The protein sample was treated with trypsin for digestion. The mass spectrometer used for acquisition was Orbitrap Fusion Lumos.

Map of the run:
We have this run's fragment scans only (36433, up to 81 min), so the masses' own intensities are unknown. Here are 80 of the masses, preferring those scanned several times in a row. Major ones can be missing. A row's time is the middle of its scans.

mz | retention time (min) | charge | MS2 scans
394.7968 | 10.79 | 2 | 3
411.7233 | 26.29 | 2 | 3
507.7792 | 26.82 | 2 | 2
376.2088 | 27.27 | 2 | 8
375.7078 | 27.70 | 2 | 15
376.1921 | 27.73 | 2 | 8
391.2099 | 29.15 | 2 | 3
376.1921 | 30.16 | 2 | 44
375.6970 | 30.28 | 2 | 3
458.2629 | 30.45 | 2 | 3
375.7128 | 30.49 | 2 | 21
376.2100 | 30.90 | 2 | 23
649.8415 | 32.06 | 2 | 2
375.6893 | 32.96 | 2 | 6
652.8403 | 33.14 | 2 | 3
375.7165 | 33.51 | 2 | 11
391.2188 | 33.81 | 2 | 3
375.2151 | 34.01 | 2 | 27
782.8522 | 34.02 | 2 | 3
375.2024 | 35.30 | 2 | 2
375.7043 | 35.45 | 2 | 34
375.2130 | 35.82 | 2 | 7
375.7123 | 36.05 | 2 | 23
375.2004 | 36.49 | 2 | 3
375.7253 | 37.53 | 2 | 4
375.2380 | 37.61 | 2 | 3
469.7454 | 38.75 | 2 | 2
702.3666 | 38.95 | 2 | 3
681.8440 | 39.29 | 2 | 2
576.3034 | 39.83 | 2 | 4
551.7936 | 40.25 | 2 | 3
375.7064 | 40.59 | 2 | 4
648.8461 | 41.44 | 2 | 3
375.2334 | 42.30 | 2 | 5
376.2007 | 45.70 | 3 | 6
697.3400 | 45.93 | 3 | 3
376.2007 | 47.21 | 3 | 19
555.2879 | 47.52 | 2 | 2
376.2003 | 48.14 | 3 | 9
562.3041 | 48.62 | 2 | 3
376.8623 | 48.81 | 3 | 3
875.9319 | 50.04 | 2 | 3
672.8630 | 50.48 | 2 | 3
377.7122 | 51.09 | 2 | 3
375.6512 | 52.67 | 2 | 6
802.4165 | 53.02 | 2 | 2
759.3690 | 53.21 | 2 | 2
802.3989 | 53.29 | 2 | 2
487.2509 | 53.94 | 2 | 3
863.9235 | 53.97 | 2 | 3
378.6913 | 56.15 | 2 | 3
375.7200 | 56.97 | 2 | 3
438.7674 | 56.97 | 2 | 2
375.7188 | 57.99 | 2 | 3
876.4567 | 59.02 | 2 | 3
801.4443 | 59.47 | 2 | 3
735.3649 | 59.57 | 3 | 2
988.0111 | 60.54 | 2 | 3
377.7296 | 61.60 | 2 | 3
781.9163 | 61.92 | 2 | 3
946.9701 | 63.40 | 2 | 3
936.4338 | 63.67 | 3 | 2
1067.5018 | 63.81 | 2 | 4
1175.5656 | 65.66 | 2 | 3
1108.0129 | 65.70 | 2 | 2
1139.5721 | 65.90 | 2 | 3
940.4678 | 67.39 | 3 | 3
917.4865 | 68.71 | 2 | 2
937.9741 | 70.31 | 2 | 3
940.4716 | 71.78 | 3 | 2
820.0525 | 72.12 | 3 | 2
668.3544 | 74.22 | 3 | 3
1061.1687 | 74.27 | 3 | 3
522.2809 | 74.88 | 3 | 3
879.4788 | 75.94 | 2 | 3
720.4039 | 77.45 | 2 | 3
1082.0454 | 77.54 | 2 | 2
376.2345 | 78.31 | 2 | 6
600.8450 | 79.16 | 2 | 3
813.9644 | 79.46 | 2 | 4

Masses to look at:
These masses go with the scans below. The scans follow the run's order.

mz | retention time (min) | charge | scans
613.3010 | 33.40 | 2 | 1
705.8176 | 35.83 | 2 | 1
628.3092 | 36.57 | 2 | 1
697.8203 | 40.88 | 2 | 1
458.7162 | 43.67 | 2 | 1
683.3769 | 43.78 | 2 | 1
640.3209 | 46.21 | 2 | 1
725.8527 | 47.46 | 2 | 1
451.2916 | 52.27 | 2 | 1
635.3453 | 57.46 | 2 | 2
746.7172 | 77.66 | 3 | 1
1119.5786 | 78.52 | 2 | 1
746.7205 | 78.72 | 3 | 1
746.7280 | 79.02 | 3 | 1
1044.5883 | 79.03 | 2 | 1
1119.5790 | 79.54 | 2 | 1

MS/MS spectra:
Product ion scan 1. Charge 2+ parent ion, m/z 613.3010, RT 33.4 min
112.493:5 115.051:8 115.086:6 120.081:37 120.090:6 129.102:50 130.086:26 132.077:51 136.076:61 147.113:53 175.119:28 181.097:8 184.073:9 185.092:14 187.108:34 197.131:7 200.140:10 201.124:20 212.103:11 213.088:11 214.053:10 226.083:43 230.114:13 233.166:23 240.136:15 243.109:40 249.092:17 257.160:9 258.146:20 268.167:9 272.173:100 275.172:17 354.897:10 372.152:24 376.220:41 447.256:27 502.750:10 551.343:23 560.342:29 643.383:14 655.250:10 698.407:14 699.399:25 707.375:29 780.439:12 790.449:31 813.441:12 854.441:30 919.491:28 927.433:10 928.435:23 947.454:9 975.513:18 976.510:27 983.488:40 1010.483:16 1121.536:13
Peak identities: 147.113 (y1+ +K) | 275.172 (y2+ +Q) | 376.220 (y3+ +T) | 447.256 (y4+ +A) | 560.342 (y5+ +L) | 707.375 (y6+ +M(ox)) | 854.441 (y7+ +F) | 983.488 (y8+ +E) | 243.109 (b2+ +NQ) | 372.152 (b3+ +E) | 129.102 (y1-H2O+) | 130.086 (y1-NH3+) | 257.160 (y2-H2O+) | 258.146 (y2-NH3+) | 790.449 (y7-CH4SO+) | 919.491 (y8-CH4SO+) | 226.083 (b2-NH3+) | 120.081 (F immonium)
Top candidate: NQEFM(ox)LATQK 0.99

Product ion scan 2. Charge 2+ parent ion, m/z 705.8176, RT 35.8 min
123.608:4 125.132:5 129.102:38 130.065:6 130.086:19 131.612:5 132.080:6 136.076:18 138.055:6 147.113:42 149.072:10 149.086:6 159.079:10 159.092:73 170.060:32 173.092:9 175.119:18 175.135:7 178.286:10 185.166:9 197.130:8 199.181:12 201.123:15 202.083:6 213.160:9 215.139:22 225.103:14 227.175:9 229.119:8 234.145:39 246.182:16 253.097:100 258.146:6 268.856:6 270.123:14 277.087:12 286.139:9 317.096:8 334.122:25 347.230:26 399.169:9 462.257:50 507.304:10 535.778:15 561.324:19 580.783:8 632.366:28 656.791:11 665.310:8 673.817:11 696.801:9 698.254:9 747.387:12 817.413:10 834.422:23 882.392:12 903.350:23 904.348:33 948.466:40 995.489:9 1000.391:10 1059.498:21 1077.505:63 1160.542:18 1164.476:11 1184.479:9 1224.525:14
Peak identities: 147.113 (y1+ +K) | 234.145 (y2+ +S) | 347.230 (y3+ +L) | 462.257 (y4+ +D) | 561.324 (y5+ +V) | 632.366 (y6+ +A) | 747.387 (y7+ +D) | 834.422 (y8+ +S) | 948.466 (y9+ +N) | 1077.505 (y10+ +E) | 334.122 (b2+ +WM(ox)) | 129.102 (y1-H2O+) | 130.086 (y1-NH3+) | 1059.498 (y10-H2O+) | 1160.542 (y11-CH4SO+) | 270.123 (b2-CH4SO+) | 399.169 (b3-CH4SO+) | 673.817 (precursor-CH4SO++) | 696.801 (precursor-H2O++) | 201.123 (int LS) | 202.083 (int NS) | 229.119 (int DL) | 277.087 (int M(ox)E) | 286.139 (int DAV) | 159.092 (W immonium)
Top candidate: WM(ox)ENSDAVDLSK 0.99

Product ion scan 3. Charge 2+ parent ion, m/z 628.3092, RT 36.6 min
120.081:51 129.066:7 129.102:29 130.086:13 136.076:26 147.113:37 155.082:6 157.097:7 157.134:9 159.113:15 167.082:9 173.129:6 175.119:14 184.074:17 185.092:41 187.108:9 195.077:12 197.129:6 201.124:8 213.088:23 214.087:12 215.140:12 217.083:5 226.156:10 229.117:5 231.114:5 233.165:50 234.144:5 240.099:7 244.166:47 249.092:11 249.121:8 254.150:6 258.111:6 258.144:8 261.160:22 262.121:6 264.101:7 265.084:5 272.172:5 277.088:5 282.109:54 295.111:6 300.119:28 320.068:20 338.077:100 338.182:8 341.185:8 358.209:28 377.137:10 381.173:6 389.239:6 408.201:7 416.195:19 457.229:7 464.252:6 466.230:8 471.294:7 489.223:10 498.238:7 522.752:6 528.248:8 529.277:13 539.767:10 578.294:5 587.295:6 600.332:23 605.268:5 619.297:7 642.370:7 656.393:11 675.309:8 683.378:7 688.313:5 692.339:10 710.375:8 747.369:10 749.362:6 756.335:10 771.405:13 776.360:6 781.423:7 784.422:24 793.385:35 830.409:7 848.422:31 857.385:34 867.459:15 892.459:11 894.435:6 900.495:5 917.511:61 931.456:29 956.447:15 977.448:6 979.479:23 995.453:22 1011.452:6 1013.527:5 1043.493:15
Peak identities: 147.113 (y1+ +K) | 244.166 (y2+ +P) | 358.209 (y3+ +N) | 471.294 (y4+ +I) | 600.332 (y5+ +E) | 747.369 (y6+ +M(ox)) | 848.422 (y7+ +T) | 995.453 (y8+ +M(ox)) | 498.238 (y8++) | 261.160 (b2+ +LF) | 408.201 (b3+ +M(ox)) | 129.102 (y1-H2O+) | 130.086 (y1-NH3+) | 226.156 (y2-H2O+) | 341.185 (y3-NH3+) | 784.422 (y7-CH4SO+) | 830.409 (y7-H2O+) | 416.195 (y7-NH3++) | 931.456 (y8-CH4SO+) | 977.448 (y8-H2O+) | 466.230 (y8-CH4SO++) | 489.223 (y8-H2O++) | 233.165 (a2+) | 619.297 (precursor-H2O++) | 120.081 (F immonium)
Top candidate: LFM(ox)TM(ox)EINPK 0.99

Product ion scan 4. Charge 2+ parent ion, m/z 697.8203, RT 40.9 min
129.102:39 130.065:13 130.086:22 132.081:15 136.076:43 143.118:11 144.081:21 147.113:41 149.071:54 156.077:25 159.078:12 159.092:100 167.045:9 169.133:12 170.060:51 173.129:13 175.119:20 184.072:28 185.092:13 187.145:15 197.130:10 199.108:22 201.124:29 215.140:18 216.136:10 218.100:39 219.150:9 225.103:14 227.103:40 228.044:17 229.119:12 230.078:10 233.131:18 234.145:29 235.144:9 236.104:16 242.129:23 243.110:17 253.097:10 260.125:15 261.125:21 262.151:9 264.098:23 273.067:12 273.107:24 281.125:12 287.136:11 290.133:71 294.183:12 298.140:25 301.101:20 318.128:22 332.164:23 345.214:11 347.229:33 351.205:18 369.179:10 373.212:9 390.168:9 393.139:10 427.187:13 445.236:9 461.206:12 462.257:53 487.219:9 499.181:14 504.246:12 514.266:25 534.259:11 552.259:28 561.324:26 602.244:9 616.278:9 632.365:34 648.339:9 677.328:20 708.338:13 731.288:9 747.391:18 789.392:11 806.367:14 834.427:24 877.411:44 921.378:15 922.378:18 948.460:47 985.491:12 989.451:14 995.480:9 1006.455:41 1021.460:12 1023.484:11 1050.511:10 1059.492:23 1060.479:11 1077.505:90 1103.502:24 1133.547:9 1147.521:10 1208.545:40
Relative to scan 2, this peptide measures about 15.99 Da lighter. Shared peaks include scan 2's y3+, y4+, y5+, y6+, y7+, y8+, y9+ and y10+. Moved by the same mass: scan 2's b2+ to 318.128.
Peak identities: 147.113 (y1+ +K) | 234.145 (y2+ +S) | 347.229 (y3+ +L) | 462.257 (y4+ +D) | 561.324 (y5+ +V) | 632.365 (y6+ +A) | 747.391 (y7+ +D) | 834.427 (y8+ +S) | 948.460 (y9+ +N) | 1077.505 (y10+ +E) | 1208.545 (y11+ +M) | 318.128 (b2+ +WM) | 129.102 (y1-H2O+) | 130.086 (y1-NH3+) | 216.136 (y2-H2O+) | 445.236 (y4-NH3+) | 1059.492 (y10-H2O+) | 1060.479 (y10-NH3+) | 290.133 (a2+) | 159.092 (W immonium)
Top candidate: WMENSDAVDLSK 0.99

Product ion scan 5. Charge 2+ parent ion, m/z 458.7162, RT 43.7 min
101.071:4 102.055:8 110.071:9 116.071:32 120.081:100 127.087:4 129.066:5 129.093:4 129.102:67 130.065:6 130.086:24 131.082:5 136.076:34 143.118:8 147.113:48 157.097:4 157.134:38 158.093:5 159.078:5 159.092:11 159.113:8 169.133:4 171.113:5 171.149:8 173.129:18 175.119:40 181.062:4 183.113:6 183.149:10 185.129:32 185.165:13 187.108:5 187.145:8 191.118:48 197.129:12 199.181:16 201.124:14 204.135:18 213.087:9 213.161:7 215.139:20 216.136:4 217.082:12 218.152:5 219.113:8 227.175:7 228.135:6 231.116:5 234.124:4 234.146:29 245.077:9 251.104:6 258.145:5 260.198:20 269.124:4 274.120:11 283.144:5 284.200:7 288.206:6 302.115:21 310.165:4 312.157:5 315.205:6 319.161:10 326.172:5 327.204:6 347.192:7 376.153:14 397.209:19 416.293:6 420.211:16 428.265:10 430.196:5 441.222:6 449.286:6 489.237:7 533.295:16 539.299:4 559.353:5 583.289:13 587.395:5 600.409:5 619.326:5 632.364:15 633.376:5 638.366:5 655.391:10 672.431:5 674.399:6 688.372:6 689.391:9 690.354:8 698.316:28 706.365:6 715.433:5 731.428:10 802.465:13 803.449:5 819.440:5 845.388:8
Peak identities: 147.113 (y1+ +K) | 234.146 (y2+ +S) | 397.209 (y3+ +Y) | 583.289 (y4+ +W) | 698.316 (y5+ +D) | 845.388 (y6+ +F) | 219.113 (b2+ +AF) | 129.102 (y1-H2O+) | 130.086 (y1-NH3+) | 216.136 (y2-H2O+) | 283.144 (y4-H2O++) | 191.118 (a2+) | 120.081 (F immonium) | 136.076 (Y immonium) | 159.092 (W immonium)
Top candidate: AFDWYSK 0.95

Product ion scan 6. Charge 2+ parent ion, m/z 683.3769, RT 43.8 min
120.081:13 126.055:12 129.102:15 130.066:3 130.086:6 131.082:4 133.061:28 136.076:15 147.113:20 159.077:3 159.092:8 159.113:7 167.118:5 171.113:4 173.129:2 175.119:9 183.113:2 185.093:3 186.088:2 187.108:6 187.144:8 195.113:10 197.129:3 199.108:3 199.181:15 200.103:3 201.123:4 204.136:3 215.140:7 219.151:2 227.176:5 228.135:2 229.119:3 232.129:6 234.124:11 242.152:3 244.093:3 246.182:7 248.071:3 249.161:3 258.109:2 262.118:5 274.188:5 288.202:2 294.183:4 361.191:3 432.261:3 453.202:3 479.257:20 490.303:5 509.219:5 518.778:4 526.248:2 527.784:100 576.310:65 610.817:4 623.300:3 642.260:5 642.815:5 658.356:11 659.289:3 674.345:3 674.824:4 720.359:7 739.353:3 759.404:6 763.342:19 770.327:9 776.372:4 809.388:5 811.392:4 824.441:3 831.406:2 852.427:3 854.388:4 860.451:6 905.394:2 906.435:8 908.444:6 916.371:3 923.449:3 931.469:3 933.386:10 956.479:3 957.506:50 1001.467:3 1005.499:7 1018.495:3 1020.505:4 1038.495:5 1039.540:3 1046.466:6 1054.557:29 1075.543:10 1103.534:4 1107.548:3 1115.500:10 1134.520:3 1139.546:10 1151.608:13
Peak identities: 147.113 (y1+ +K) | 246.182 (y2+ +V) | 432.261 (y3+ +W) | 658.356 (y5+ +PE) | 759.404 (y6+ +T) | 860.451 (y7+ +T) | 957.506 (y8+ +P) | 479.257 (y8++) | 1054.557 (y9+ +P) | 527.784 (y9++) | 1151.608 (y10+ +P) | 576.310 (y10++) | 215.140 (b2+ +LT) | 129.102 (y1-H2O+) | 130.086 (y1-NH3+) | 518.778 (y9-H2O++) | 197.129 (b2-H2O+) | 294.183 (b3-H2O+) | 187.144 (a2+) | 167.118 (int PP-CO) | 171.113 (int TP-CO) | 195.113 (int PP) | 199.108 (int TP) | 526.248 (int PTTPE) | 623.300 (int PPTTPE) | 159.092 (W immonium)
Top candidate: LTPPPTTPEWVK 0.99

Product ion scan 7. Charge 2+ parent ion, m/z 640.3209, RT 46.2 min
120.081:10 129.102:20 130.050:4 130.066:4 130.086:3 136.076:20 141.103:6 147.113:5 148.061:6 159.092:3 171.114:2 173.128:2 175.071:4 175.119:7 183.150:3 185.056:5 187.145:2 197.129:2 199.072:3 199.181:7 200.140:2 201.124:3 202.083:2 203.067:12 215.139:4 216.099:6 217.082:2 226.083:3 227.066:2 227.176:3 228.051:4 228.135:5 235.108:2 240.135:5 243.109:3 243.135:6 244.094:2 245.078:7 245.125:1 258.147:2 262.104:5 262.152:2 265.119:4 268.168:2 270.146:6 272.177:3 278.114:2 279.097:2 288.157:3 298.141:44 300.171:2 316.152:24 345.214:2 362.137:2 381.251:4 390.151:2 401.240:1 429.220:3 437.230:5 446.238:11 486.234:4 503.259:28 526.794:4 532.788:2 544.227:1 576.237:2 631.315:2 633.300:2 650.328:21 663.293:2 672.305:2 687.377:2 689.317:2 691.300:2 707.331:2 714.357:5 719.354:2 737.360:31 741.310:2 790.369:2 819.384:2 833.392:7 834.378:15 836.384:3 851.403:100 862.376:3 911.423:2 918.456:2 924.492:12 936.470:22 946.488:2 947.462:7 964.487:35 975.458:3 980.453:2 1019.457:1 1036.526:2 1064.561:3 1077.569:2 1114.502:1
Peak identities: 175.119 (y1+ +R) | 262.152 (y2+ +S) | 446.238 (y4+ +PS) | 503.259 (y5+ +G) | 650.328 (y6+ +F) | 737.360 (y7+ +S) | 851.403 (y8+ +N) | 964.487 (y9+ +I) | 1077.569 (y10+ +L) | 203.067 (b2+ +DS) | 316.152 (b3+ +L) | 245.125 (y2-NH3+) | 486.234 (y5-NH3+) | 633.300 (y6-NH3+) | 719.354 (y7-H2O+) | 833.392 (y8-H2O+) | 834.378 (y8-NH3+) | 947.462 (y9-NH3+) | 185.056 (b2-H2O+) | 298.141 (b3-H2O+) | 175.071 (a2+) | 288.157 (a3+) | 631.315 (precursor-H2O++) | 173.128 (int SL-CO) | 199.181 (int LI-CO) | 200.140 (int IN-CO) | 201.124 (int SL) | 202.083 (int NS) | 227.176 (int LI) | 228.135 (int IN) | 235.108 (int SF) | 120.081 (F immonium)
Top candidate: DSLINSFGPSSR 0.99

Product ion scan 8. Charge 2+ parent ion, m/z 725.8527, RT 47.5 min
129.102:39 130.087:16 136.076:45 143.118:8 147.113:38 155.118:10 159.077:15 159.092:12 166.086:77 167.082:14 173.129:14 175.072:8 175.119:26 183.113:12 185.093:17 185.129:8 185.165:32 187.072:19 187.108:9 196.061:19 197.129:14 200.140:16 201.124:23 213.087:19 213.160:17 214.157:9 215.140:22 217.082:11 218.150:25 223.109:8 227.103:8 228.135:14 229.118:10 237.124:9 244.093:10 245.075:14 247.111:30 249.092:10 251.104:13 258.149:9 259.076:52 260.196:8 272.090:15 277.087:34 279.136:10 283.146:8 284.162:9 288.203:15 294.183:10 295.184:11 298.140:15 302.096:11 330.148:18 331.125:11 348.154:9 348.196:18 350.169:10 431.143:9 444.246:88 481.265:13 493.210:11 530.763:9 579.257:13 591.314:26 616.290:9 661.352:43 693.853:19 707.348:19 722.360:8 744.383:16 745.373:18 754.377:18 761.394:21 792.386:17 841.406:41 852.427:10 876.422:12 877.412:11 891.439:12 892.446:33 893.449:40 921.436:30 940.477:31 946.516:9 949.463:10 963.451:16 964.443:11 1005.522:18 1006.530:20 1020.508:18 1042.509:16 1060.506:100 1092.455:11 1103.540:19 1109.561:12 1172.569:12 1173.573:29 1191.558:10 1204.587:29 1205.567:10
Peak identities: 147.113 (y1+ +K) | 218.150 (y2+ +A) | 444.246 (y4+ +PE) | 591.314 (y5+ +F) | 754.377 (y6+ +Y) | 841.406 (y7+ +S) | 940.477 (y8+ +V) | 1103.540 (y9+ +Y) | 1204.587 (y10+ +T) | 247.111 (b2+ +VM(ox)) | 348.154 (b3+ +T) | 129.102 (y1-H2O+) | 130.087 (y1-NH3+) | 200.140 (y2-H2O+) | 201.124 (y2-NH3+) | 183.113 (b2-CH4SO+) | 284.162 (b3-CH4SO+) | 330.148 (b3-H2O+) | 493.210 (b4-H2O+) | 693.853 (precursor-CH4SO++) | 298.140 (int PEA) | 350.169 (int YVS) | 136.076 (Y immonium)
Top candidate: VM(ox)TYVSYFPEAK 0.99

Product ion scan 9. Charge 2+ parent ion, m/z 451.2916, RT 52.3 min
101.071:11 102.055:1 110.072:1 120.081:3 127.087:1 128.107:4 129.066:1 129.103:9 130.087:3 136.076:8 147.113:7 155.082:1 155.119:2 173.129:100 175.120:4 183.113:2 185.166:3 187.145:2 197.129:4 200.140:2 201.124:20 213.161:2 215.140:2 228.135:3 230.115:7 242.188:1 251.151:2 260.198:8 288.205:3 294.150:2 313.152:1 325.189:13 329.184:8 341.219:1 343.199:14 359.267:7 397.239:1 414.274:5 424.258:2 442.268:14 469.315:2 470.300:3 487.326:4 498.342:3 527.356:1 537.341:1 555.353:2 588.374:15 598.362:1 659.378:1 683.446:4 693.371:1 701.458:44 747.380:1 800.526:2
Peak identities: 147.113 (y1+ +K) | 260.198 (y2+ +I) | 588.374 (y5+ +LQS) | 701.458 (y6+ +L) | 800.526 (y7+ +V) | 201.124 (b2+ +TV) | 555.353 (b5+ +LLQ) | 129.103 (y1-H2O+) | 130.087 (y1-NH3+) | 242.188 (y2-H2O+) | 683.446 (y6-H2O+) | 183.113 (b2-H2O+) | 537.341 (b5-H2O+) | 173.129 (a2+) | 527.356 (a5+) | 185.166 (int VL-CO) | 213.161 (int VL) | 329.184 (int LQS) | 442.268 (int LLQS) | 101.071 (Q immonium)
Top candidate: TVLLQSIK 0.95

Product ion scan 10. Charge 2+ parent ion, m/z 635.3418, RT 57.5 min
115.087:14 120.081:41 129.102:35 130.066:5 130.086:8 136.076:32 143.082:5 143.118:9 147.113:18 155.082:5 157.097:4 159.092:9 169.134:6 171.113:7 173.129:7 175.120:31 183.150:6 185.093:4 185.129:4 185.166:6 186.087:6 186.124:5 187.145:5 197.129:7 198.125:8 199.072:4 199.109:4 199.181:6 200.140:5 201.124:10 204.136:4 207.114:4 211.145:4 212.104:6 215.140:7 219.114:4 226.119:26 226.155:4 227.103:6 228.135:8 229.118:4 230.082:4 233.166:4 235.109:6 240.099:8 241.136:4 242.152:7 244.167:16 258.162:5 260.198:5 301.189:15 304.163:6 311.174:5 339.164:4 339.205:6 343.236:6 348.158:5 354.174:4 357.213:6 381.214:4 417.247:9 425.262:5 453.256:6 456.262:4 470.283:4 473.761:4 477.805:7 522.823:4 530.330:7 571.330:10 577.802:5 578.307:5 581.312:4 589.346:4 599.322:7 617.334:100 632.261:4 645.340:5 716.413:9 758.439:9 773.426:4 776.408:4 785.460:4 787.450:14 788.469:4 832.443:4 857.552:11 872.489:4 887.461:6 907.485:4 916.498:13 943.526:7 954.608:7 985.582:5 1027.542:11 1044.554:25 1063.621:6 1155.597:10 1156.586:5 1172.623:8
Peak identities: 175.120 (y1+ +R) | 304.163 (y2+ +E) | 417.247 (y3+ +I) | 530.330 (y4+ +I) | 716.413 (y5+ +W) | 787.450 (y6+ +A) | 916.498 (y7+ +E) | 1044.554 (y8+ +Q) | 1172.623 (y9+ +Q) | 226.119 (b2+ +PQ) | 354.174 (b3+ +Q) | 1155.597 (y9-NH3+) | 577.802 (y9-H2O++) | 198.125 (a2+) | 159.092 (W immonium) | 578.307 (y9-H2O++ isotope)
Top candidate: PQQEAWIIER 0.90

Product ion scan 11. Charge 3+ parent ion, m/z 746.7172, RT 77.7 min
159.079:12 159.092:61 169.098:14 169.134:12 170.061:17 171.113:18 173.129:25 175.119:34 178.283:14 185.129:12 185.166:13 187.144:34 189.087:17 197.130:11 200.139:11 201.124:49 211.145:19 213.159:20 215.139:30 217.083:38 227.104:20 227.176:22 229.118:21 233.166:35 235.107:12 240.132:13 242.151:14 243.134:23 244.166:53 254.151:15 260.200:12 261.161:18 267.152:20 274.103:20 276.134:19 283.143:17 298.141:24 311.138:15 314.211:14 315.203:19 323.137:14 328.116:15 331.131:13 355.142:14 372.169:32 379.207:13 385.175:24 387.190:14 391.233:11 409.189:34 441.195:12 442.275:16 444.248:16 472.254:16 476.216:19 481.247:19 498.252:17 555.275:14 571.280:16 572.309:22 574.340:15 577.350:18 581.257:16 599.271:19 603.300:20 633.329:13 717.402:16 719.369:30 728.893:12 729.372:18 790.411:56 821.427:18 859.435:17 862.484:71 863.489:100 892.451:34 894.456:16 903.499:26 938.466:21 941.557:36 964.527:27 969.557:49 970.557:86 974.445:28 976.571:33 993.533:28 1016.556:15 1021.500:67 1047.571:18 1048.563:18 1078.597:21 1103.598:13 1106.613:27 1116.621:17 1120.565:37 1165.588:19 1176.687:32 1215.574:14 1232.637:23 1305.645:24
Peak identities: 244.166 (y2+ +PK) | 315.203 (y3+ +A) | 444.248 (y4+ +E) | 572.309 (y5+ +Q) | 719.369 (y6+ +F) | 790.411 (y7+ +A) | 903.499 (y8+ +I) | 1165.588 (y10+ +DF) | 215.139 (b2+ +LT) | 599.271 (b6+) | 555.275 (y5-NH3+) | 387.190 (y7-NH3++) | 197.130 (b2-H2O+) | 581.257 (b6-H2O+) | 187.144 (a2+)
Top candidate: LTPDDGLTFIDFIAFQEAPK 0.99

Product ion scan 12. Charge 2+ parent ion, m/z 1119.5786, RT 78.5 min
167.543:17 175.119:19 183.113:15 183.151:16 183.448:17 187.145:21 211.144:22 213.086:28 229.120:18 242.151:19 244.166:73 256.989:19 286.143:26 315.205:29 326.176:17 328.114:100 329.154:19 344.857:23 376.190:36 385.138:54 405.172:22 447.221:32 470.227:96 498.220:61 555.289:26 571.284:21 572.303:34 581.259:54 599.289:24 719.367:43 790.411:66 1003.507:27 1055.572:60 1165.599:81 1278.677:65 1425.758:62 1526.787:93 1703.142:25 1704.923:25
The same neutral mass as scan 11, in a different charge state. Shared peaks include scan 11's y2+, y3+, y5+, y6+, y7+ and y10+.
Peak identities: 244.166 (y2+ +PK) | 315.205 (y3+ +A) | 572.303 (y5+ +QE) | 719.367 (y6+ +F) | 790.411 (y7+ +A) | 1165.599 (y10+ +DFI) | 1278.677 (y11+ +I) | 1425.758 (y12+ +F) | 1526.787 (y13+ +T) | 1003.507 (y18-H2O++) | 581.259 (b6-H2O+) | 187.145 (a2+) | 213.086 (int PD) | 229.120 (int ID) | 328.114 (int PDD) | 376.190 (int FID) | 385.138 (int PDDG) | 447.221 (int DFIA) | 498.220 (int PDDGL)
Top candidate: LTPDDGLTFIDFIAFQEAPK 0.90

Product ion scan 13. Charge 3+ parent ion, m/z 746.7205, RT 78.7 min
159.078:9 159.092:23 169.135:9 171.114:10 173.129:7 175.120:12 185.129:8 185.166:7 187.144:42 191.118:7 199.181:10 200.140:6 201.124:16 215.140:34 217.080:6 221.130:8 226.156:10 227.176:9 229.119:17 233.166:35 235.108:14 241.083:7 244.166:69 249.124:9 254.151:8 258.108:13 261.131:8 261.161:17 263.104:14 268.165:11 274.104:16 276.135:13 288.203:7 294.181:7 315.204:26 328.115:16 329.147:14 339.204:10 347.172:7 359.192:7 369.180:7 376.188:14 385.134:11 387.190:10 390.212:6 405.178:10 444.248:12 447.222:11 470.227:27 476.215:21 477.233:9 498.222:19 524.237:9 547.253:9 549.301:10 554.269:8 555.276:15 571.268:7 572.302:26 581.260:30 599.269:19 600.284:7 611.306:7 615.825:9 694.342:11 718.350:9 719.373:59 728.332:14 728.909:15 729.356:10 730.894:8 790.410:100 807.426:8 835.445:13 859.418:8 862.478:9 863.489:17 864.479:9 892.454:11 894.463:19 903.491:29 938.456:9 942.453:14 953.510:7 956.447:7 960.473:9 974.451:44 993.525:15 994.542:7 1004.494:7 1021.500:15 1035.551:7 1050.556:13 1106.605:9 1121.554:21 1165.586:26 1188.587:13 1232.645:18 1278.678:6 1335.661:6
The same neutral mass as scan 12, at another charge and at about the same time. Shared peaks include scan 12's y2+, y3+, y5+, y6+, y7+, y10+ and y11+.
Peak identities: 244.166 (y2+ +PK) | 315.204 (y3+ +A) | 444.248 (y4+ +E) | 572.302 (y5+ +Q) | 719.373 (y6+ +F) | 790.410 (y7+ +A) | 903.491 (y8+ +I) | 1050.556 (y9+ +F) | 1165.586 (y10+ +D) | 1278.678 (y11+ +I) | 215.140 (b2+ +LT) | 599.269 (b6+) | 960.473 (b9+ +LTF) | 1188.587 (b11+ +ID) | 1335.661 (b12+ +F) | 226.156 (y2-H2O+) | 555.276 (y5-NH3+) | 387.190 (y7-NH3++) | 294.181 (b3-H2O+) | 524.237 (b5-H2O+) | 581.260 (b6-H2O+) | 694.342 (b7-H2O+) | 942.453 (b9-H2O+) | 187.144 (a2+) | 328.115 (int PDD) | 329.147 (int QEA) | 347.172 (int AFQ) | 376.188 (int FID) | 385.134 (int PDDG) | 405.178 (int FQE) | 447.222 (int DFIA) | 476.215 (int AFQE) | 477.233 (int TFID) | 498.222 (int PDDGL)
Top candidate: LTPDDGLTFIDFIAFQEAPK 0.99

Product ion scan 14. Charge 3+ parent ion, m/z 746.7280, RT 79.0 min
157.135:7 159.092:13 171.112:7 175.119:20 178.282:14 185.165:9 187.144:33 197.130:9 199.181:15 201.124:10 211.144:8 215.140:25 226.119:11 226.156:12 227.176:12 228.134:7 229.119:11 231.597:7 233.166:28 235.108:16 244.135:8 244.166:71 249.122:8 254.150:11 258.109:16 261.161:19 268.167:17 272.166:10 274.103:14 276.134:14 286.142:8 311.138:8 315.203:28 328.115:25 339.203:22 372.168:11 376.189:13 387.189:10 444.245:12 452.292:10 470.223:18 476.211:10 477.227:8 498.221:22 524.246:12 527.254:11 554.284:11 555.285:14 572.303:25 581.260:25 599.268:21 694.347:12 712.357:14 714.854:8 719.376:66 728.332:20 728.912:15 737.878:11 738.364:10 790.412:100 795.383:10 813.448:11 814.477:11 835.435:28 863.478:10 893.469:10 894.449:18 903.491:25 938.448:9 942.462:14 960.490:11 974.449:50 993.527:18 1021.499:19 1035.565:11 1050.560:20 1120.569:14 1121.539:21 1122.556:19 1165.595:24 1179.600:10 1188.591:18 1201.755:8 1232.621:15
Same neutral mass as scan 12, in a different charge state and at about the same time. Recurring here: that scan's y2+, y3+, y5+, y6+, y7+ and y10+.
Peak identities: 244.166 (y2+ +PK) | 315.203 (y3+ +A) | 444.245 (y4+ +E) | 572.303 (y5+ +Q) | 719.376 (y6+ +F) | 790.412 (y7+ +A) | 903.491 (y8+ +I) | 1050.560 (y9+ +F) | 1165.595 (y10+ +D) | 215.140 (b2+ +LT) | 599.268 (b6+) | 712.357 (b7+ +L) | 1188.591 (b11+) | 226.156 (y2-H2O+) | 554.284 (y5-H2O+) | 555.285 (y5-NH3+) | 387.189 (y7-NH3++) | 197.130 (b2-H2O+) | 581.260 (b6-H2O+) | 694.347 (b7-H2O+) | 795.383 (b8-H2O+) | 942.462 (b9-H2O+) | 187.144 (a2+) | 171.112 (int GL) | 201.124 (int ID-CO) | 229.119 (int ID) | 233.166 (int FI-CO) | 249.122 (int TF) | 258.109 (int QE) | 261.161 (int FI) | 276.134 (int FQ) | 286.142 (int DGL) | 328.115 (int PDD) | 376.189 (int FID) | 476.211 (int AFQE) | 498.221 (int PDDGL)
Top candidate: LTPDDGLTFIDFIAFQEAPK 0.90

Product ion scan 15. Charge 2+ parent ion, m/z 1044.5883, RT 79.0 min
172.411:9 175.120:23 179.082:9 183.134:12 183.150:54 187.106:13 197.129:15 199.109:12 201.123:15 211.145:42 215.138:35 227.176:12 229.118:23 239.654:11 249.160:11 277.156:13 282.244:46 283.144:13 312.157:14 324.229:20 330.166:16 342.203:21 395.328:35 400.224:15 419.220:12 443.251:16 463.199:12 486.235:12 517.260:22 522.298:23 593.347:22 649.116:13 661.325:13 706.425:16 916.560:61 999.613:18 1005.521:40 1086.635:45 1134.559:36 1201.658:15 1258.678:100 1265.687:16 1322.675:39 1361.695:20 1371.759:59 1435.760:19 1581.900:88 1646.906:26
Peak identities: 175.120 (y1+ +R) | 522.298 (y4+ +SFL) | 593.347 (y5+ +A) | 706.425 (y6+ +L) | 916.560 (y8+ +PI) | 1322.675 (y12+) | 1435.760 (y13+ +L) | 229.118 (b2+ +ID) | 342.203 (b3+ +L) | 443.251 (b4+ +T) | 1086.635 (y10-CH4SO+) | 1201.658 (y11-CH4SO+) | 1258.678 (y12-CH4SO+) | 1371.759 (y13-CH4SO+) | 1581.900 (y15-CH4SO+) | 201.123 (a2+) | 312.157 (int DLT-H2O) | 324.229 (int PIL) | 330.166 (int DLT)
Top candidate: IDLTPILGDSM(ox)PILASFLR 0.90

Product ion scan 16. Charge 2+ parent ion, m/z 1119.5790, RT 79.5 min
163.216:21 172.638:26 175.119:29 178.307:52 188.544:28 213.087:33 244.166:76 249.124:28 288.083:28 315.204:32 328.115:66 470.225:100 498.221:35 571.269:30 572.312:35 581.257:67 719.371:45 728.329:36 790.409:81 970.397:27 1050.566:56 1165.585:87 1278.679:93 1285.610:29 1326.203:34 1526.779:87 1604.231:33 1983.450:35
The same precursor as scan 12. The peaks in common include that scan's y2+, y3+, y5+, y6+, y7+, y10+, y11+ and y13+.
Peak identities: 244.166 (y2+ +PK) | 315.204 (y3+ +A) | 572.312 (y5+ +QE) | 719.371 (y6+ +F) | 790.409 (y7+ +A) | 1050.566 (y9+ +FI) | 1165.585 (y10+ +D) | 1278.679 (y11+ +I) | 1526.779 (y13+ +TF) | 581.257 (b6-H2O+) | 213.087 (int PD) | 249.124 (int TF) | 288.083 (int DDG) | 328.115 (int PDD) | 498.221 (int PDDGL)
Top candidate: LTPDDGLTFIDFIAFQEAPK 0.90

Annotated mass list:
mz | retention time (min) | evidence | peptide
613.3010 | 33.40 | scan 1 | NQEFM(ox)LATQK
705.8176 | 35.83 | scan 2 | WM(ox)ENSDAVDLSK
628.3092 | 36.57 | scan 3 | LFM(ox)TM(ox)EINPK
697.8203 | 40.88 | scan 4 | WMENSDAVDLSK
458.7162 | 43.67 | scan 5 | AFDWYSK
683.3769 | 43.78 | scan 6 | LTPPPTTPEWVK
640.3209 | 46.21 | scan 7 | DSLINSFGPSSR
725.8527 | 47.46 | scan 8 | VM(ox)TYVSYFPEAK
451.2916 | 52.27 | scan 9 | TVLLQSIK
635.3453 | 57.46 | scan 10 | PQQEAWIIER
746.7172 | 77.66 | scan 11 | LTPDDGLTFIDFIAFQEAPK
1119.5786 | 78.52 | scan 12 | LTPDDGLTFIDFIAFQEAPK
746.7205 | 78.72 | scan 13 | LTPDDGLTFIDFIAFQEAPK
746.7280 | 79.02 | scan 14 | LTPDDGLTFIDFIAFQEAPK
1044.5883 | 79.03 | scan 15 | IDLTPILGDSM(ox)PILASFLR
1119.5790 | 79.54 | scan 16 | LTPDDGLTFIDFIAFQEAPK